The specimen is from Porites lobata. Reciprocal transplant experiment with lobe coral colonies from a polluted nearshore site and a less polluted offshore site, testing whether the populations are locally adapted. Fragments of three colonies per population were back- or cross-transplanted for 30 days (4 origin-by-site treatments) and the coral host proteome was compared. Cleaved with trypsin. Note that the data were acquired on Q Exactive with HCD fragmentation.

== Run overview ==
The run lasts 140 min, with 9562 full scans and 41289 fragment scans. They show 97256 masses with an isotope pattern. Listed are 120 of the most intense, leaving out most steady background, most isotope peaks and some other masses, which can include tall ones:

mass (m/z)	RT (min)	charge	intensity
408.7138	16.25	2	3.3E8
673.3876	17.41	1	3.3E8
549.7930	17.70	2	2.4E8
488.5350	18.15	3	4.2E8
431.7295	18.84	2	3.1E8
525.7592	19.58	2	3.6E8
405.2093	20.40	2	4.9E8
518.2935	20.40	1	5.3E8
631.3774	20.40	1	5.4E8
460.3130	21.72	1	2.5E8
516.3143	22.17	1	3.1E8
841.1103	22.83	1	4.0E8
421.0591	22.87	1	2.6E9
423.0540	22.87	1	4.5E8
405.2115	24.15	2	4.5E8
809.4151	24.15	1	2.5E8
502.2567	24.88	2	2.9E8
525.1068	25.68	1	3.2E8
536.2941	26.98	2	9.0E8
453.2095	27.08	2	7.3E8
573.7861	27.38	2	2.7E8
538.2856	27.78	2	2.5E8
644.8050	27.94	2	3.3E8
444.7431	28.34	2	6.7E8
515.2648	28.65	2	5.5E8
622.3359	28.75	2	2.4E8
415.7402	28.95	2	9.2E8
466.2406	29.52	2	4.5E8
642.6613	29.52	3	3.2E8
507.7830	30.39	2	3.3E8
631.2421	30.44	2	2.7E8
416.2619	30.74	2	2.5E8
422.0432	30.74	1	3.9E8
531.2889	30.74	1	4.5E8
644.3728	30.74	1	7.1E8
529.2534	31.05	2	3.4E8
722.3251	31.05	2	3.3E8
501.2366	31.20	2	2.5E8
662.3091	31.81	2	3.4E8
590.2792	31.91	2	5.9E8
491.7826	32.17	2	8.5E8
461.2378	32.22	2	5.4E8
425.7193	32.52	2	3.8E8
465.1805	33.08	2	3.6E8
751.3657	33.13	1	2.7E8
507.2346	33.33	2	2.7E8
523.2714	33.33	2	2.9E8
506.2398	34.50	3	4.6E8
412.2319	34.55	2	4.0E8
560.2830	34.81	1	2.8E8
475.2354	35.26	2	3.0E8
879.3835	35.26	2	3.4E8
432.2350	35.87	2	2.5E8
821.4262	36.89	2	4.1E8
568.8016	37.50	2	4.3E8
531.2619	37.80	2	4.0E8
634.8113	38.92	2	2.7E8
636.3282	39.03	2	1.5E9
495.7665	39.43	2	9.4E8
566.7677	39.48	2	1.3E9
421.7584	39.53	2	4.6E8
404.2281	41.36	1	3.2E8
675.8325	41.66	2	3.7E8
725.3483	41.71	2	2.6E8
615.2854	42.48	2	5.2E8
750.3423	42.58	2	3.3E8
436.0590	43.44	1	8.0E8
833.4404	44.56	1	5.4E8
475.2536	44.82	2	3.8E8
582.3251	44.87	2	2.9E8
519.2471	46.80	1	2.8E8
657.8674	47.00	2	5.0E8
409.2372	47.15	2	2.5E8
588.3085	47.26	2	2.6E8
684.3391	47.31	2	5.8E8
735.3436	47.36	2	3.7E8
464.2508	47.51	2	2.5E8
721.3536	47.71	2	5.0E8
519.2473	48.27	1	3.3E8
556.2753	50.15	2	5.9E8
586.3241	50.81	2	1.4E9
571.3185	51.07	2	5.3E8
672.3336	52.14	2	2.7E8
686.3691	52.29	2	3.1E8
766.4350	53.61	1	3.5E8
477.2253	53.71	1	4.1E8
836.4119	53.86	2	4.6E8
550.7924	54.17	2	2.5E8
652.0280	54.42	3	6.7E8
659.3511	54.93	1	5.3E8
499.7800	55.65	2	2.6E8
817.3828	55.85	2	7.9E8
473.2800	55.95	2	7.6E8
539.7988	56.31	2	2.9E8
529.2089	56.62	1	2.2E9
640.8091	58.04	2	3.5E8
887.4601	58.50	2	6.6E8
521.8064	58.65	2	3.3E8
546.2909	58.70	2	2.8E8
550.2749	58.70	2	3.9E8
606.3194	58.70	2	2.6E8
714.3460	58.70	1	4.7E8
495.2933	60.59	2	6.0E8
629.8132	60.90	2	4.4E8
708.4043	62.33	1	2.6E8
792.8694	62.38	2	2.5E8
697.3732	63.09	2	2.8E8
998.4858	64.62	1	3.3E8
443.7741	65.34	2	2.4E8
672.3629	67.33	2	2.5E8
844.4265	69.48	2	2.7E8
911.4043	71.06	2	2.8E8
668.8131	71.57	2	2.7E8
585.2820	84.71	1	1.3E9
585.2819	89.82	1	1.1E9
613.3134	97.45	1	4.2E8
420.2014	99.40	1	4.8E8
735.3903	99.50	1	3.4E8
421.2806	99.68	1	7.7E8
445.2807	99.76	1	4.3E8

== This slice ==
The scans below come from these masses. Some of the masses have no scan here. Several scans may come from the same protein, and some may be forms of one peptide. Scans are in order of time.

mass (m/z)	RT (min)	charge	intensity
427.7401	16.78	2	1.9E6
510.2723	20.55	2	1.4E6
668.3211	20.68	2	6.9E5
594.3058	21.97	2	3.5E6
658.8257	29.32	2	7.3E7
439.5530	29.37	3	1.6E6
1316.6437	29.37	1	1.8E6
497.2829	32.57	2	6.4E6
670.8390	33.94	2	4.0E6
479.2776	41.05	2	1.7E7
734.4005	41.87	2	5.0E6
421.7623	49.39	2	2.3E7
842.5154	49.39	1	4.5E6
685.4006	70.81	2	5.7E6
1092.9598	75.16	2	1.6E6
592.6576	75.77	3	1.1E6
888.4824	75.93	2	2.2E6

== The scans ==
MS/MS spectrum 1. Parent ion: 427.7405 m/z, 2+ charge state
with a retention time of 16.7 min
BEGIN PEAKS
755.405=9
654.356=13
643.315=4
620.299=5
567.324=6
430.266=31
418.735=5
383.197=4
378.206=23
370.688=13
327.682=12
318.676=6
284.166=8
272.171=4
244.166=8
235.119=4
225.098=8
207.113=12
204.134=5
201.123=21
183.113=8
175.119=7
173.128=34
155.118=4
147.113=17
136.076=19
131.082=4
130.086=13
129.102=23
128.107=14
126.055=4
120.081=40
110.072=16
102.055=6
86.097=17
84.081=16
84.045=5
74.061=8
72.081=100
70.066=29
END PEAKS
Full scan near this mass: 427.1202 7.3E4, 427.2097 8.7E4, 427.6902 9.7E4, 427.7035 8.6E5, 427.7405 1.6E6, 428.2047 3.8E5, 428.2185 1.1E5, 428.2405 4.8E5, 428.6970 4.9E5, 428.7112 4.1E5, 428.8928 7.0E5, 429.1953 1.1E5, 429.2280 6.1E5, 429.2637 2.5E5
Suggested sequence: VTSHPSVK
Reliability: 99%
Other contenders: nothing close
Peak assignments: y1+ at 147.113, y4+ at 430.266, y5+ at 567.324, y5++ at 284.166, y6+ at 654.356, y6++ at 327.682, y7+ at 755.405, y7++ at 378.206, b2+ at 201.123, y1-H2O+ at 129.102, y1-NH3+ at 130.086, y6-H2O++ at 318.676, b2-H2O+ at 183.113, a2+ at 173.128, parent-H2O++ at 418.735, internal SH at 225.098, internal HP at 235.119, imm P at 70.066, imm V at 72.081, imm T at 74.061, imm K-NH3 at 84.081, imm H at 110.072

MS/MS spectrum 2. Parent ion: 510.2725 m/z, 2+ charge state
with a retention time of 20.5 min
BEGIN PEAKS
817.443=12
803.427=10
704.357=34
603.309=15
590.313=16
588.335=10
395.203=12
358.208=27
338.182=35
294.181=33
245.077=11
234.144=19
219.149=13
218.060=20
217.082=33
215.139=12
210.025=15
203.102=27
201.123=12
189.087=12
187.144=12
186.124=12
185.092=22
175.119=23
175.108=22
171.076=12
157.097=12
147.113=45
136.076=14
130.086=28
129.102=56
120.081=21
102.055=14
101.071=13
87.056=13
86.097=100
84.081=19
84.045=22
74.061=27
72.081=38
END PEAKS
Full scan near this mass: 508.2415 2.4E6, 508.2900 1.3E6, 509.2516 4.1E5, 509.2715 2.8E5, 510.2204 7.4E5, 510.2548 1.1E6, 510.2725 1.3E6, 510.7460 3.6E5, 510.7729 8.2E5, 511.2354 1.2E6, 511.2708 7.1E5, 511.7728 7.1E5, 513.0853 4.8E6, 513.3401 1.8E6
Suggested sequence: TTITTGSPGGK
Reliability: 99%
Other contenders: nothing close
Peak assignments: y1+ at 147.113, y4+ at 358.208, y7+ at 603.309, y8+ at 704.357, y9+ at 817.443, b2+ at 203.102, y1-H2O+ at 129.102, y1-NH3+ at 130.086, y2-H2O+ at 186.124, b2-H2O+ at 185.092, a1+ at 74.061, a2+ at 175.108, imm K-NH3 at 84.081, imm L/I at 86.097

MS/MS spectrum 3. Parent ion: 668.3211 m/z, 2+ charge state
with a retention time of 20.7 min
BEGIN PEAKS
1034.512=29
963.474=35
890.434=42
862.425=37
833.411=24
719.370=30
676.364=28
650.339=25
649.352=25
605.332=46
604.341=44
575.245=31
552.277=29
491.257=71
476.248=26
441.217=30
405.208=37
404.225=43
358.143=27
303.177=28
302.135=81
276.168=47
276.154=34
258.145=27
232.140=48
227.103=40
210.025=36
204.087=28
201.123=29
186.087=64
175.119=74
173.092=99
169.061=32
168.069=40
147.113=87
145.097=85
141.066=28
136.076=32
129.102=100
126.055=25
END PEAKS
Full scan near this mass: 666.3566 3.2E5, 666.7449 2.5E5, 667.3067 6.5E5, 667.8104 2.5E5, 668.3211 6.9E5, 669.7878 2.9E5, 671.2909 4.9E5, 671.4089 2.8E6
Suggested sequence: TAEATDATVASGNK
Reliability: 99%
Other contenders: nothing close
Peak assignments: y1+ at 147.113, y4+ at 405.208, y5+ at 476.248, y7+ at 676.364, y9+ at 862.425, y10+ at 963.474, y11+ at 1034.512, b2+ at 173.092, b3+ at 302.135, y1-H2O+ at 129.102, a2+ at 145.097, internal VAS at 258.145

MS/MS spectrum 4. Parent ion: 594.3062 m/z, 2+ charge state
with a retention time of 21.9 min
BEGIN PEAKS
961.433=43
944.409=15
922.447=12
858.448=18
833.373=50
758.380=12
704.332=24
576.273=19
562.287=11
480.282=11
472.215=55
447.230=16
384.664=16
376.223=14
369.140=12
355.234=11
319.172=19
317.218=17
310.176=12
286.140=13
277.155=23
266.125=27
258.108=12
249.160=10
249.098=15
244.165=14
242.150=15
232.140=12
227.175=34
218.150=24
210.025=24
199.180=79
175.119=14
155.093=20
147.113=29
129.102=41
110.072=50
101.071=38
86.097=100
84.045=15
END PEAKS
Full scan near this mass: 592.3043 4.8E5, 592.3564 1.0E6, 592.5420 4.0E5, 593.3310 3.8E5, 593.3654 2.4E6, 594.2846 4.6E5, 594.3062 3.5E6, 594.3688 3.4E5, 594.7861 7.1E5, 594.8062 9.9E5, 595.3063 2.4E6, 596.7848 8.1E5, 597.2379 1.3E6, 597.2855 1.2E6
Suggested sequence: ILQEQEQSGR
Reliability: 99%
Other contenders: nothing close
Peak assignments: y1+ at 175.119, y2+ at 232.140, y3+ at 319.172, y4+ at 447.230, y5+ at 576.273, y6+ at 704.332, y7+ at 833.373, y8+ at 961.433, b2+ at 227.175, b3+ at 355.234, y8-NH3+ at 944.409, y8-H2O++ at 472.215, a2+ at 199.180, internal LQ at 242.150, internal QE at 258.108, imm E-H2O at 84.045, imm L/I at 86.097, imm Q at 101.071

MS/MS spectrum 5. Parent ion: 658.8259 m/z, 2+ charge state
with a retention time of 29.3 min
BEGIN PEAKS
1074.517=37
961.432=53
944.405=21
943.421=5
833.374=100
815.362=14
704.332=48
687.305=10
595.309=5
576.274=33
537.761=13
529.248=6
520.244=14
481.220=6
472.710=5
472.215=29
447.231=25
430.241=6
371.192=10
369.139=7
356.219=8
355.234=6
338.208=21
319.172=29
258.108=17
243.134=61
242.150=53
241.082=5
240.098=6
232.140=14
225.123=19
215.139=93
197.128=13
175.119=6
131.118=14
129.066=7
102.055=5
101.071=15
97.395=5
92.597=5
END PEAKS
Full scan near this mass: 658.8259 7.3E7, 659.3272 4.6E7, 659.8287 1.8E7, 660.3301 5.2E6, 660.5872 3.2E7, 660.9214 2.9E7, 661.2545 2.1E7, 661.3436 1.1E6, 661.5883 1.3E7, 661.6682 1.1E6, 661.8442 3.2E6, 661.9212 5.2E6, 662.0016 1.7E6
Compared with scan 4, the neutral mass is about 129.04 Da heavier. The peaks in common include that scan's y1+, y2+, y3+, y4+, y5+, y6+, y7+ and y8+. Shifted by that mass: scan 4's b2+ to 356.219 (b3+ here).
Suggested sequence: EILQEQEQSGR
Reliability: 99%
Other contenders: nothing close
Peak assignments: y1+ at 175.119, y2+ at 232.140, y3+ at 319.172, y4+ at 447.231, y5+ at 576.274, y6+ at 704.332, y7+ at 833.374, y8+ at 961.432, y8++ at 481.220, y9+ at 1074.517, y9++ at 537.761, b2+ at 243.134, b3+ at 356.219, y6-NH3+ at 687.305, y7-H2O+ at 815.362, y8-H2O+ at 943.421, y8-NH3+ at 944.405, y8-H2O++ at 472.215, y8-NH3++ at 472.710, y9-NH3++ at 529.248, b2-H2O+ at 225.123, b3-H2O+ at 338.208, b5-H2O+ at 595.309, a1+ at 102.055, a2+ at 215.139, internal QE-H2O at 240.098, internal LQ at 242.150, internal QE at 258.108, internal ILQ at 355.234, internal LQE at 371.192, imm Q at 101.071

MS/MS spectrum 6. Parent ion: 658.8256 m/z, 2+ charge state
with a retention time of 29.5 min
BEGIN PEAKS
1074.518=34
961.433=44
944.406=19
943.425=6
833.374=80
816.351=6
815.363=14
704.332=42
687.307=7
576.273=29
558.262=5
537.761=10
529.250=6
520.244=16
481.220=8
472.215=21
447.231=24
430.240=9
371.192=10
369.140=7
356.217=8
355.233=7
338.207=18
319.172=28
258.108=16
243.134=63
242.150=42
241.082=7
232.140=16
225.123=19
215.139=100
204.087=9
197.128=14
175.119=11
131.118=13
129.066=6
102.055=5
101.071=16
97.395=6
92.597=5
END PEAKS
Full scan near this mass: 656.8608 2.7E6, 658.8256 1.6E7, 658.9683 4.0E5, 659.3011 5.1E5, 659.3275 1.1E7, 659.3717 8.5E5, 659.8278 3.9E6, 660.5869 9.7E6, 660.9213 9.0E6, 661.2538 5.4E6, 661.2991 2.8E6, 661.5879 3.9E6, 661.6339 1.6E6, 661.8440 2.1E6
The same precursor as scan 5 and at about the same time. Shared peaks include scan 5's y4+, y5+, y6+, y7+, y8+, y8++, y9+ and y9++.
Suggested sequence: EILQEQEQSGR
Reliability: 99%
Other contenders: nothing close
Peak assignments: y1+ at 175.119, y2+ at 232.140, y3+ at 319.172, y4+ at 447.231, y5+ at 576.273, y6+ at 704.332, y7+ at 833.374, y8+ at 961.433, y8++ at 481.220, y9+ at 1074.518, y9++ at 537.761, b2+ at 243.134, b3+ at 356.217, y5-H2O+ at 558.262, y6-NH3+ at 687.307, y7-H2O+ at 815.363, y7-NH3+ at 816.351, y8-H2O+ at 943.425, y8-NH3+ at 944.406, y8-H2O++ at 472.215, y9-NH3++ at 529.250, b2-H2O+ at 225.123, b3-H2O+ at 338.207, a1+ at 102.055, a2+ at 215.139, internal LQ at 242.150, internal QE at 258.108, internal ILQ at 355.233, internal LQE at 371.192, imm Q at 101.071

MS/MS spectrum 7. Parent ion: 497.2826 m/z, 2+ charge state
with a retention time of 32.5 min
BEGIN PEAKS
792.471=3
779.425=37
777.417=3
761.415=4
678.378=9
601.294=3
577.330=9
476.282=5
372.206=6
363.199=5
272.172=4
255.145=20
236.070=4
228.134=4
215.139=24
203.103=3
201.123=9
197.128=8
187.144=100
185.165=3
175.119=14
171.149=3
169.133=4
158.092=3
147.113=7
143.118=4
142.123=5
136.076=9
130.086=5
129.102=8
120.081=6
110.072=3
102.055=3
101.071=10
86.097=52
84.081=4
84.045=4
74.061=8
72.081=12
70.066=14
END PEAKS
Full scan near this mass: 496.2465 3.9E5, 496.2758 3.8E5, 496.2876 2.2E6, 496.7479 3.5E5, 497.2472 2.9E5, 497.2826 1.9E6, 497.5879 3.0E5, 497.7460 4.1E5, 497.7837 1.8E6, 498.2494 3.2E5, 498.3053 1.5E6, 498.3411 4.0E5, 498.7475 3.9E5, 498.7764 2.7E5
Suggested sequence: TITTTISTR
Reliability: 99%
Other contenders: nothing close
Peak assignments: y1+ at 175.119, y3+ at 363.199, y4+ at 476.282, y5+ at 577.330, y6+ at 678.378, y7+ at 779.425, b2+ at 215.139, y1-NH3+ at 158.092, y7-H2O+ at 761.415, b2-H2O+ at 197.128, a1+ at 74.061, a2+ at 187.144, internal IS at 201.123, internal TT at 203.103, imm L/I at 86.097

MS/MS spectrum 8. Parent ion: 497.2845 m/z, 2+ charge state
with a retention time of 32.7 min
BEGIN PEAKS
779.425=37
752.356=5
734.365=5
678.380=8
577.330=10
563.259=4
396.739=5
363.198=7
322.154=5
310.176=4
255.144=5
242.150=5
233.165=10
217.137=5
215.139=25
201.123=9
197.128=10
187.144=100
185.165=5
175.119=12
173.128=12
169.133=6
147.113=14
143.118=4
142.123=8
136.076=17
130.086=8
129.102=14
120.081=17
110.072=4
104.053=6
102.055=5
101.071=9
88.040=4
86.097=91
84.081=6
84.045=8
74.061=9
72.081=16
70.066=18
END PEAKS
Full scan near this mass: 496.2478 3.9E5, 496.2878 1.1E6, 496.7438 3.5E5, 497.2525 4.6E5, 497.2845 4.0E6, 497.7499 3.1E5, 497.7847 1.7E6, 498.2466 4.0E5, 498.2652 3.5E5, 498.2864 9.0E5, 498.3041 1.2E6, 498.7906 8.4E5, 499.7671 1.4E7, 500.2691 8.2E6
Same precursor as scan 7 and at about the same time. Shared peaks include that scan's b2+, y1+, y3+, y5+, y6+ and y7+.
Suggested sequence: TITTTISTR
Reliability: 98%
Other contenders: nothing close
Peak assignments: y1+ at 175.119, y3+ at 363.198, y5+ at 577.330, y6+ at 678.380, y7+ at 779.425, b2+ at 215.139, b2-H2O+ at 197.128, a1+ at 74.061, a2+ at 187.144, internal IS-CO at 173.128, internal IS at 201.123, imm L/I at 86.097

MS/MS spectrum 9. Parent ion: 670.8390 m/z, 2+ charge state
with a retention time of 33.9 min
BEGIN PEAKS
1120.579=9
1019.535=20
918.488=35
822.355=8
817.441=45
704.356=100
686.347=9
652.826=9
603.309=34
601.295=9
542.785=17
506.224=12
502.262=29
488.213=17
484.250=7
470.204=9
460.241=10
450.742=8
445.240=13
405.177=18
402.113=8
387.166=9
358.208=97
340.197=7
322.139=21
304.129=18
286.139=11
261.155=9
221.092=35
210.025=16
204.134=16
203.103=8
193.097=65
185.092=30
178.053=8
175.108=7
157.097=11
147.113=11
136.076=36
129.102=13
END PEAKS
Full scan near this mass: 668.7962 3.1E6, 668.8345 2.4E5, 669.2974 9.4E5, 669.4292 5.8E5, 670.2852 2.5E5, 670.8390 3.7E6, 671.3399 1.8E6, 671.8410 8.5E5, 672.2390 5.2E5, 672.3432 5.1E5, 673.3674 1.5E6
Relative to scan 2, the neutral mass is about 321.13 Da heavier. Recurring here: scan 2's y1+, y4+, y7+, y8+ and y9+.
Suggested sequence: GYTTTITTGSPGGK
Reliability: 99%
Other contenders: nothing close
Peak assignments: y1+ at 147.113, y2+ at 204.134, y3+ at 261.155, y4+ at 358.208, y5+ at 445.240, y6+ at 502.262, y7+ at 603.309, y8+ at 704.356, y9+ at 817.441, y10+ at 918.488, y11+ at 1019.535, y12+ at 1120.579, b2+ at 221.092, b3+ at 322.139, y1-H2O+ at 129.102, y4-H2O+ at 340.197, y6-H2O+ at 484.250, y8-H2O+ at 686.347, y10-H2O++ at 450.742, b3-H2O+ at 304.129, b4-H2O+ at 405.177, b5-H2O+ at 506.224, a2+ at 193.097, internal SP-CO at 157.097, internal TT-CO at 175.108, internal SP at 185.092, internal TT at 203.103, imm Y at 136.076

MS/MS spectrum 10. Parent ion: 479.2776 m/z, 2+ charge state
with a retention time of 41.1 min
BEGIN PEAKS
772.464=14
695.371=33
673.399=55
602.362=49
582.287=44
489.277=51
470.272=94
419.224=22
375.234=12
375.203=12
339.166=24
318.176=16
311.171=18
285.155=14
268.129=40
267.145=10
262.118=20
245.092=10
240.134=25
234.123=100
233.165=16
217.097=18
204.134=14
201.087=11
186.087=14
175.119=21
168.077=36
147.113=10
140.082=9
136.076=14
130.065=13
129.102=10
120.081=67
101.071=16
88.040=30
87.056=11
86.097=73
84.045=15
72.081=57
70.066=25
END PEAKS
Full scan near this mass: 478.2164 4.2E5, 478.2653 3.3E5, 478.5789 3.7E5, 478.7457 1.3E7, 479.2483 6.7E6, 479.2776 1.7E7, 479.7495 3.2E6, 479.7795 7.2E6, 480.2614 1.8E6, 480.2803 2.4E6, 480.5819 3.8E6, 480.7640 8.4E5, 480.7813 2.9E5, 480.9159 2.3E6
Suggested sequence: QGVALNSLR
Reliability: 99%
Other contenders: nothing close
Peak assignments: y1+ at 175.119, y3+ at 375.234, y4+ at 489.277, y5+ at 602.362, y6+ at 673.399, y7+ at 772.464, b2+ at 186.087, b3+ at 285.155, b2-H2O+ at 168.077, b3-H2O+ at 267.145, b3-NH3+ at 268.129, b4-NH3+ at 339.166, a1+ at 101.071, parent-H2O++ at 470.272, imm V at 72.081, imm Q-NH3 at 84.045, imm L/I at 86.097, imm N at 87.056
Probable co-eluting peptide: NFLYTNGK/2 at m/z 478.75, with y1+ at 147.113, y2+ at 204.134, b2+ at 262.118, y3+ at 318.176, b3+ at 375.203, y4+ at 419.224, y5+ at 582.287, y6+ at 695.371

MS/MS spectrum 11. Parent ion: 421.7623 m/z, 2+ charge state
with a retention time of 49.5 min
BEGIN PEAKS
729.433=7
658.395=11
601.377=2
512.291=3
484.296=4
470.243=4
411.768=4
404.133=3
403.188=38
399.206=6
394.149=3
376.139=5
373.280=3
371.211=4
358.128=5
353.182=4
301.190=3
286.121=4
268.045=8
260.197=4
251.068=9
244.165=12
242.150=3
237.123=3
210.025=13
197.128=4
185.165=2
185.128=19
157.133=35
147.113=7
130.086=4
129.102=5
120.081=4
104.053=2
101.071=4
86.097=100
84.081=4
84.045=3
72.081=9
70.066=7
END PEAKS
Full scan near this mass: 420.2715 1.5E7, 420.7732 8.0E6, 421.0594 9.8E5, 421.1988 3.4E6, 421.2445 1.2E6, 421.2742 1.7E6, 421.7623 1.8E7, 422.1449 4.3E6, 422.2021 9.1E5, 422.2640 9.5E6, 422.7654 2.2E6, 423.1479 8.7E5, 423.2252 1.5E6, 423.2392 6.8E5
Suggested sequence: LAGPMLIK
Reliability: 99%
Other contenders: nothing close
Peak assignments: y1+ at 147.113, y2+ at 260.197, y3+ at 373.280, y5+ at 601.377, y5++ at 301.190, y6+ at 658.395, y7+ at 729.433, b2+ at 185.128, b3+ at 242.150, b5+ at 470.243, y1-H2O+ at 129.102, y1-NH3+ at 130.086, a2+ at 157.133, internal GPM at 286.121, internal GPML at 399.206, imm P at 70.066, imm K-NH3 at 84.081, imm L/I at 86.097, imm M at 104.053

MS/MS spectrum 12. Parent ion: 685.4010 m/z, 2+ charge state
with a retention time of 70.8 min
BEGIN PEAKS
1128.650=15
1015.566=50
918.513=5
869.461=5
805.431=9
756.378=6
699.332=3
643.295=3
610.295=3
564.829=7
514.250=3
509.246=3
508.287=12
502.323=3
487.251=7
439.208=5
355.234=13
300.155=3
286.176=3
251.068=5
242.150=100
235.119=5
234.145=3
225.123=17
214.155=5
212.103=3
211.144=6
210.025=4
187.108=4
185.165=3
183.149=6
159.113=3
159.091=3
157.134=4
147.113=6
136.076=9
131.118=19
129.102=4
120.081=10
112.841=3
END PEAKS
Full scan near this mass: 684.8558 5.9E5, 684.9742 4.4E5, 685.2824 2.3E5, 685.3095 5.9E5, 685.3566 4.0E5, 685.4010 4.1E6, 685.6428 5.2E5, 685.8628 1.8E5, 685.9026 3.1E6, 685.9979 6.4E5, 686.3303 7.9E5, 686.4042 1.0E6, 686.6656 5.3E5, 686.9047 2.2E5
Suggested sequence: LQLPLSTDELIK
Reliability: 99%
Other contenders: nothing close
Peak assignments: y1+ at 147.113, y4+ at 502.323, y7+ at 805.431, y8+ at 918.513, y9+ at 1015.566, y9++ at 508.287, y10+ at 1128.650, y10++ at 564.829, b2+ at 242.150, b3+ at 355.234, y1-H2O+ at 129.102, b2-NH3+ at 225.123, a2+ at 214.155, internal LP-CO at 183.149, internal LP at 211.144, internal PLSTD at 514.250, internal PLSTDE at 643.295

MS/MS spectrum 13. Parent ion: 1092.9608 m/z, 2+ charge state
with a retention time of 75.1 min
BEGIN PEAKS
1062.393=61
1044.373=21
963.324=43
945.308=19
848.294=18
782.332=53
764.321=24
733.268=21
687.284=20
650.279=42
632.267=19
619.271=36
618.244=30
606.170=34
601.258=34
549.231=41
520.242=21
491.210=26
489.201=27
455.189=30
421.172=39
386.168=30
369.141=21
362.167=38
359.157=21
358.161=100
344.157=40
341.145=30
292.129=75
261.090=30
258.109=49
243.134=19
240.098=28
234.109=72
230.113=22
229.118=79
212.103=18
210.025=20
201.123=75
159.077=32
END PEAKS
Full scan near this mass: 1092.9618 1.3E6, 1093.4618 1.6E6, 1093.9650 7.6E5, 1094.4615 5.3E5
Suggested sequence: DLEMEDDDVIEVYQEQTGG
Reliability: 99%
Other contenders: nothing close
Peak assignments: y3+ at 234.109, y4+ at 362.167, y5+ at 491.210, y6+ at 619.271, y7+ at 782.332, b2+ at 229.118, b3+ at 358.161, b4+ at 489.201, b5+ at 618.244, b6+ at 733.268, b7+ at 848.294, b8+ at 963.324, b9+ at 1062.393, y4-H2O+ at 344.157, y6-H2O+ at 601.258, y7-H2O+ at 764.321, b8-H2O+ at 945.308, b9-H2O+ at 1044.373, a2+ at 201.123, internal TG at 159.077, internal QT-H2O at 212.103, internal QT at 230.113, internal QE-H2O at 240.098, internal LE at 243.134, internal QE at 258.109, internal EM at 261.090, internal YQ at 292.129, internal EQT-H2O at 341.145, internal EQT at 359.157, internal QEQ at 386.168, internal YQE at 421.172, internal EVYQ at 520.242, internal YQEQ at 549.231

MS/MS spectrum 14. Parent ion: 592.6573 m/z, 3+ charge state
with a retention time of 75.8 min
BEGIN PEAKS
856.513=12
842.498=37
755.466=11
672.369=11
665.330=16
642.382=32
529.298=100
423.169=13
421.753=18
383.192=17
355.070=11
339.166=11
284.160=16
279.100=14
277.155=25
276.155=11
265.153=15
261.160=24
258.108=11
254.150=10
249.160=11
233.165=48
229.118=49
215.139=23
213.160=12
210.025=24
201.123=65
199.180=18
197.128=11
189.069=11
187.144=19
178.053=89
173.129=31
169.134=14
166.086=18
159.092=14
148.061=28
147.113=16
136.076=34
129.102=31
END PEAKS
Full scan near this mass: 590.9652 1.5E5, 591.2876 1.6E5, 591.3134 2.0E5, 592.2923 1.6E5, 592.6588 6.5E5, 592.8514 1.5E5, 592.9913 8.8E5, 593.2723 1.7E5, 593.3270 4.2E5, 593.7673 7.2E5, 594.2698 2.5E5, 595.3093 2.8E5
Suggested sequence: LFEQFPSATLLPGVEK
Reliability: 99%
Other contenders: nothing close
Peak assignments: y1+ at 147.113, y2+ at 276.155, y5+ at 529.298, y5++ at 265.153, y6+ at 642.382, y7+ at 755.466, y8+ at 856.513, b2+ at 261.160, b5+ at 665.330, y1-H2O+ at 129.102, a2+ at 233.165, internal PGV at 254.150, internal PGVE at 383.192

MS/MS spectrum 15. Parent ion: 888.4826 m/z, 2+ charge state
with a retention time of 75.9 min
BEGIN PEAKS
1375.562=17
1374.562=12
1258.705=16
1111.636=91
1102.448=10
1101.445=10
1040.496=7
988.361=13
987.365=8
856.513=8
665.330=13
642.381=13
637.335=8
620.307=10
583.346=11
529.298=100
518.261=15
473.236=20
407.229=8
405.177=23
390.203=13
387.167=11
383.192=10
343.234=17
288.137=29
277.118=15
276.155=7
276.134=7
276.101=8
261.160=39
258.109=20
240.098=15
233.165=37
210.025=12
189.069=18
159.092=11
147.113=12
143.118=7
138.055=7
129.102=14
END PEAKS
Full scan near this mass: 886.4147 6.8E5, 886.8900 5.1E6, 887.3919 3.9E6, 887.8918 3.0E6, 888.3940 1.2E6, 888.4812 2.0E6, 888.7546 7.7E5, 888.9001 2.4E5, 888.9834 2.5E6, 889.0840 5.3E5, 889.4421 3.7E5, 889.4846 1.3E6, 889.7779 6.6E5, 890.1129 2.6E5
Same neutral mass as scan 14, in a different charge state and at about the same time. The peaks in common include that scan's b2+, b5+, y1+, y2+, y5+, y6+ and y8+.
Suggested sequence: LFEQFPSATLLPGVEK
Reliability: 99%
Other contenders: nothing close
Peak assignments: y1+ at 147.113, y2+ at 276.155, y5+ at 529.298, y6+ at 642.381, y8+ at 856.513, y11+ at 1111.636, y12+ at 1258.705, b2+ at 261.160, b3+ at 390.203, b4+ at 518.261, b5+ at 665.330, y1-H2O+ at 129.102, a2+ at 233.165, a5+ at 637.335, internal EQ-H2O at 240.098, internal EQ at 258.109, internal QF at 276.134, internal FE at 277.118, internal PGVE at 383.192, internal FEQ-H2O at 387.167, internal FEQ at 405.177, internal PSATLL at 583.346

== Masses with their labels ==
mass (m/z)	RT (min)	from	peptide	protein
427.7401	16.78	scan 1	VTSHPSVK	DJ-1/PfpI domain-containing protein (A0ABN8PBL2)
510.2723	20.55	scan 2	TTITTGSPGGK	Uncharacterized protein (A0ABN8NC29)
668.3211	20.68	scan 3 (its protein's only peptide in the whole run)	TAEATDATVASGNK	Helicase ARIP4 (A0ABN8PU72) (rests on one peptide)
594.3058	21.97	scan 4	ILQEQEQSGR	DJ-1/PfpI domain-containing protein (A0ABN8PBL2)
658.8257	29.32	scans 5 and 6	EILQEQEQSGR	DJ-1/PfpI domain-containing protein (A0ABN8PBL2)
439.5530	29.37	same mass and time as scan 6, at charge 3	EILQEQEQSGR	DJ-1/PfpI domain-containing protein (A0ABN8PBL2)
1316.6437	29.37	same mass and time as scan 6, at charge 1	EILQEQEQSGR	DJ-1/PfpI domain-containing protein (A0ABN8PBL2)
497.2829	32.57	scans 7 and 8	TITTTISTR	Uncharacterized protein (A0ABN8NC29)
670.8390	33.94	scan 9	GYTTTITTGSPGGK	Uncharacterized protein (A0ABN8NC29)
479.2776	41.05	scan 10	QGVALNSLR	Small ubiquitin-related modifier (A0ABN8PEB9)
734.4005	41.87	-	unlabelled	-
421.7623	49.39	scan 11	LAGPMLIK	DJ-1/PfpI domain-containing protein (A0ABN8PBL2)
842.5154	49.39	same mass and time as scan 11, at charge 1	LAGPMLIK	DJ-1/PfpI domain-containing protein (A0ABN8PBL2)
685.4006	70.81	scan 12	LQLPLSTDELIK	Uncharacterized protein (A0ABN8NE66)
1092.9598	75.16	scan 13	DLEMEDDDVIEVYQEQTGG	Small ubiquitin-related modifier (A0ABN8PEB9)
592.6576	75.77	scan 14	LFEQFPSATLLPGVEK	Uncharacterized protein (A0ABN8NE66)
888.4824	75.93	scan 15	LFEQFPSATLLPGVEK	Uncharacterized protein (A0ABN8NE66)

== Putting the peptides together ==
- Scans 1, 4, 5, 6 and 11: 4 peptides of DJ-1/PfpI domain-containing protein (PLOB_00039809, A0ABN8PBL2). These scans cover residues 114-124, 147-154 and 203-210 of its 210 residues.
- Scans 2, 7, 8 and 9: 3 peptides of Uncharacterized protein (PLOB_00011335, A0ABN8NC29). These scans cover residues 137-145 and 223-236 of its 494 residues.
- Scans 10 and 13: 2 peptides of Small ubiquitin-related modifier (PLOB_00041134, A0ABN8PEB9). These scans cover residues 29-37 and 53-71 of its 72 residues.
- Scans 12, 14 and 15: 2 peptides of Uncharacterized protein (PLOB_00013858, A0ABN8NE66). These scans cover residues 66-77 and 83-98 of its 229 residues.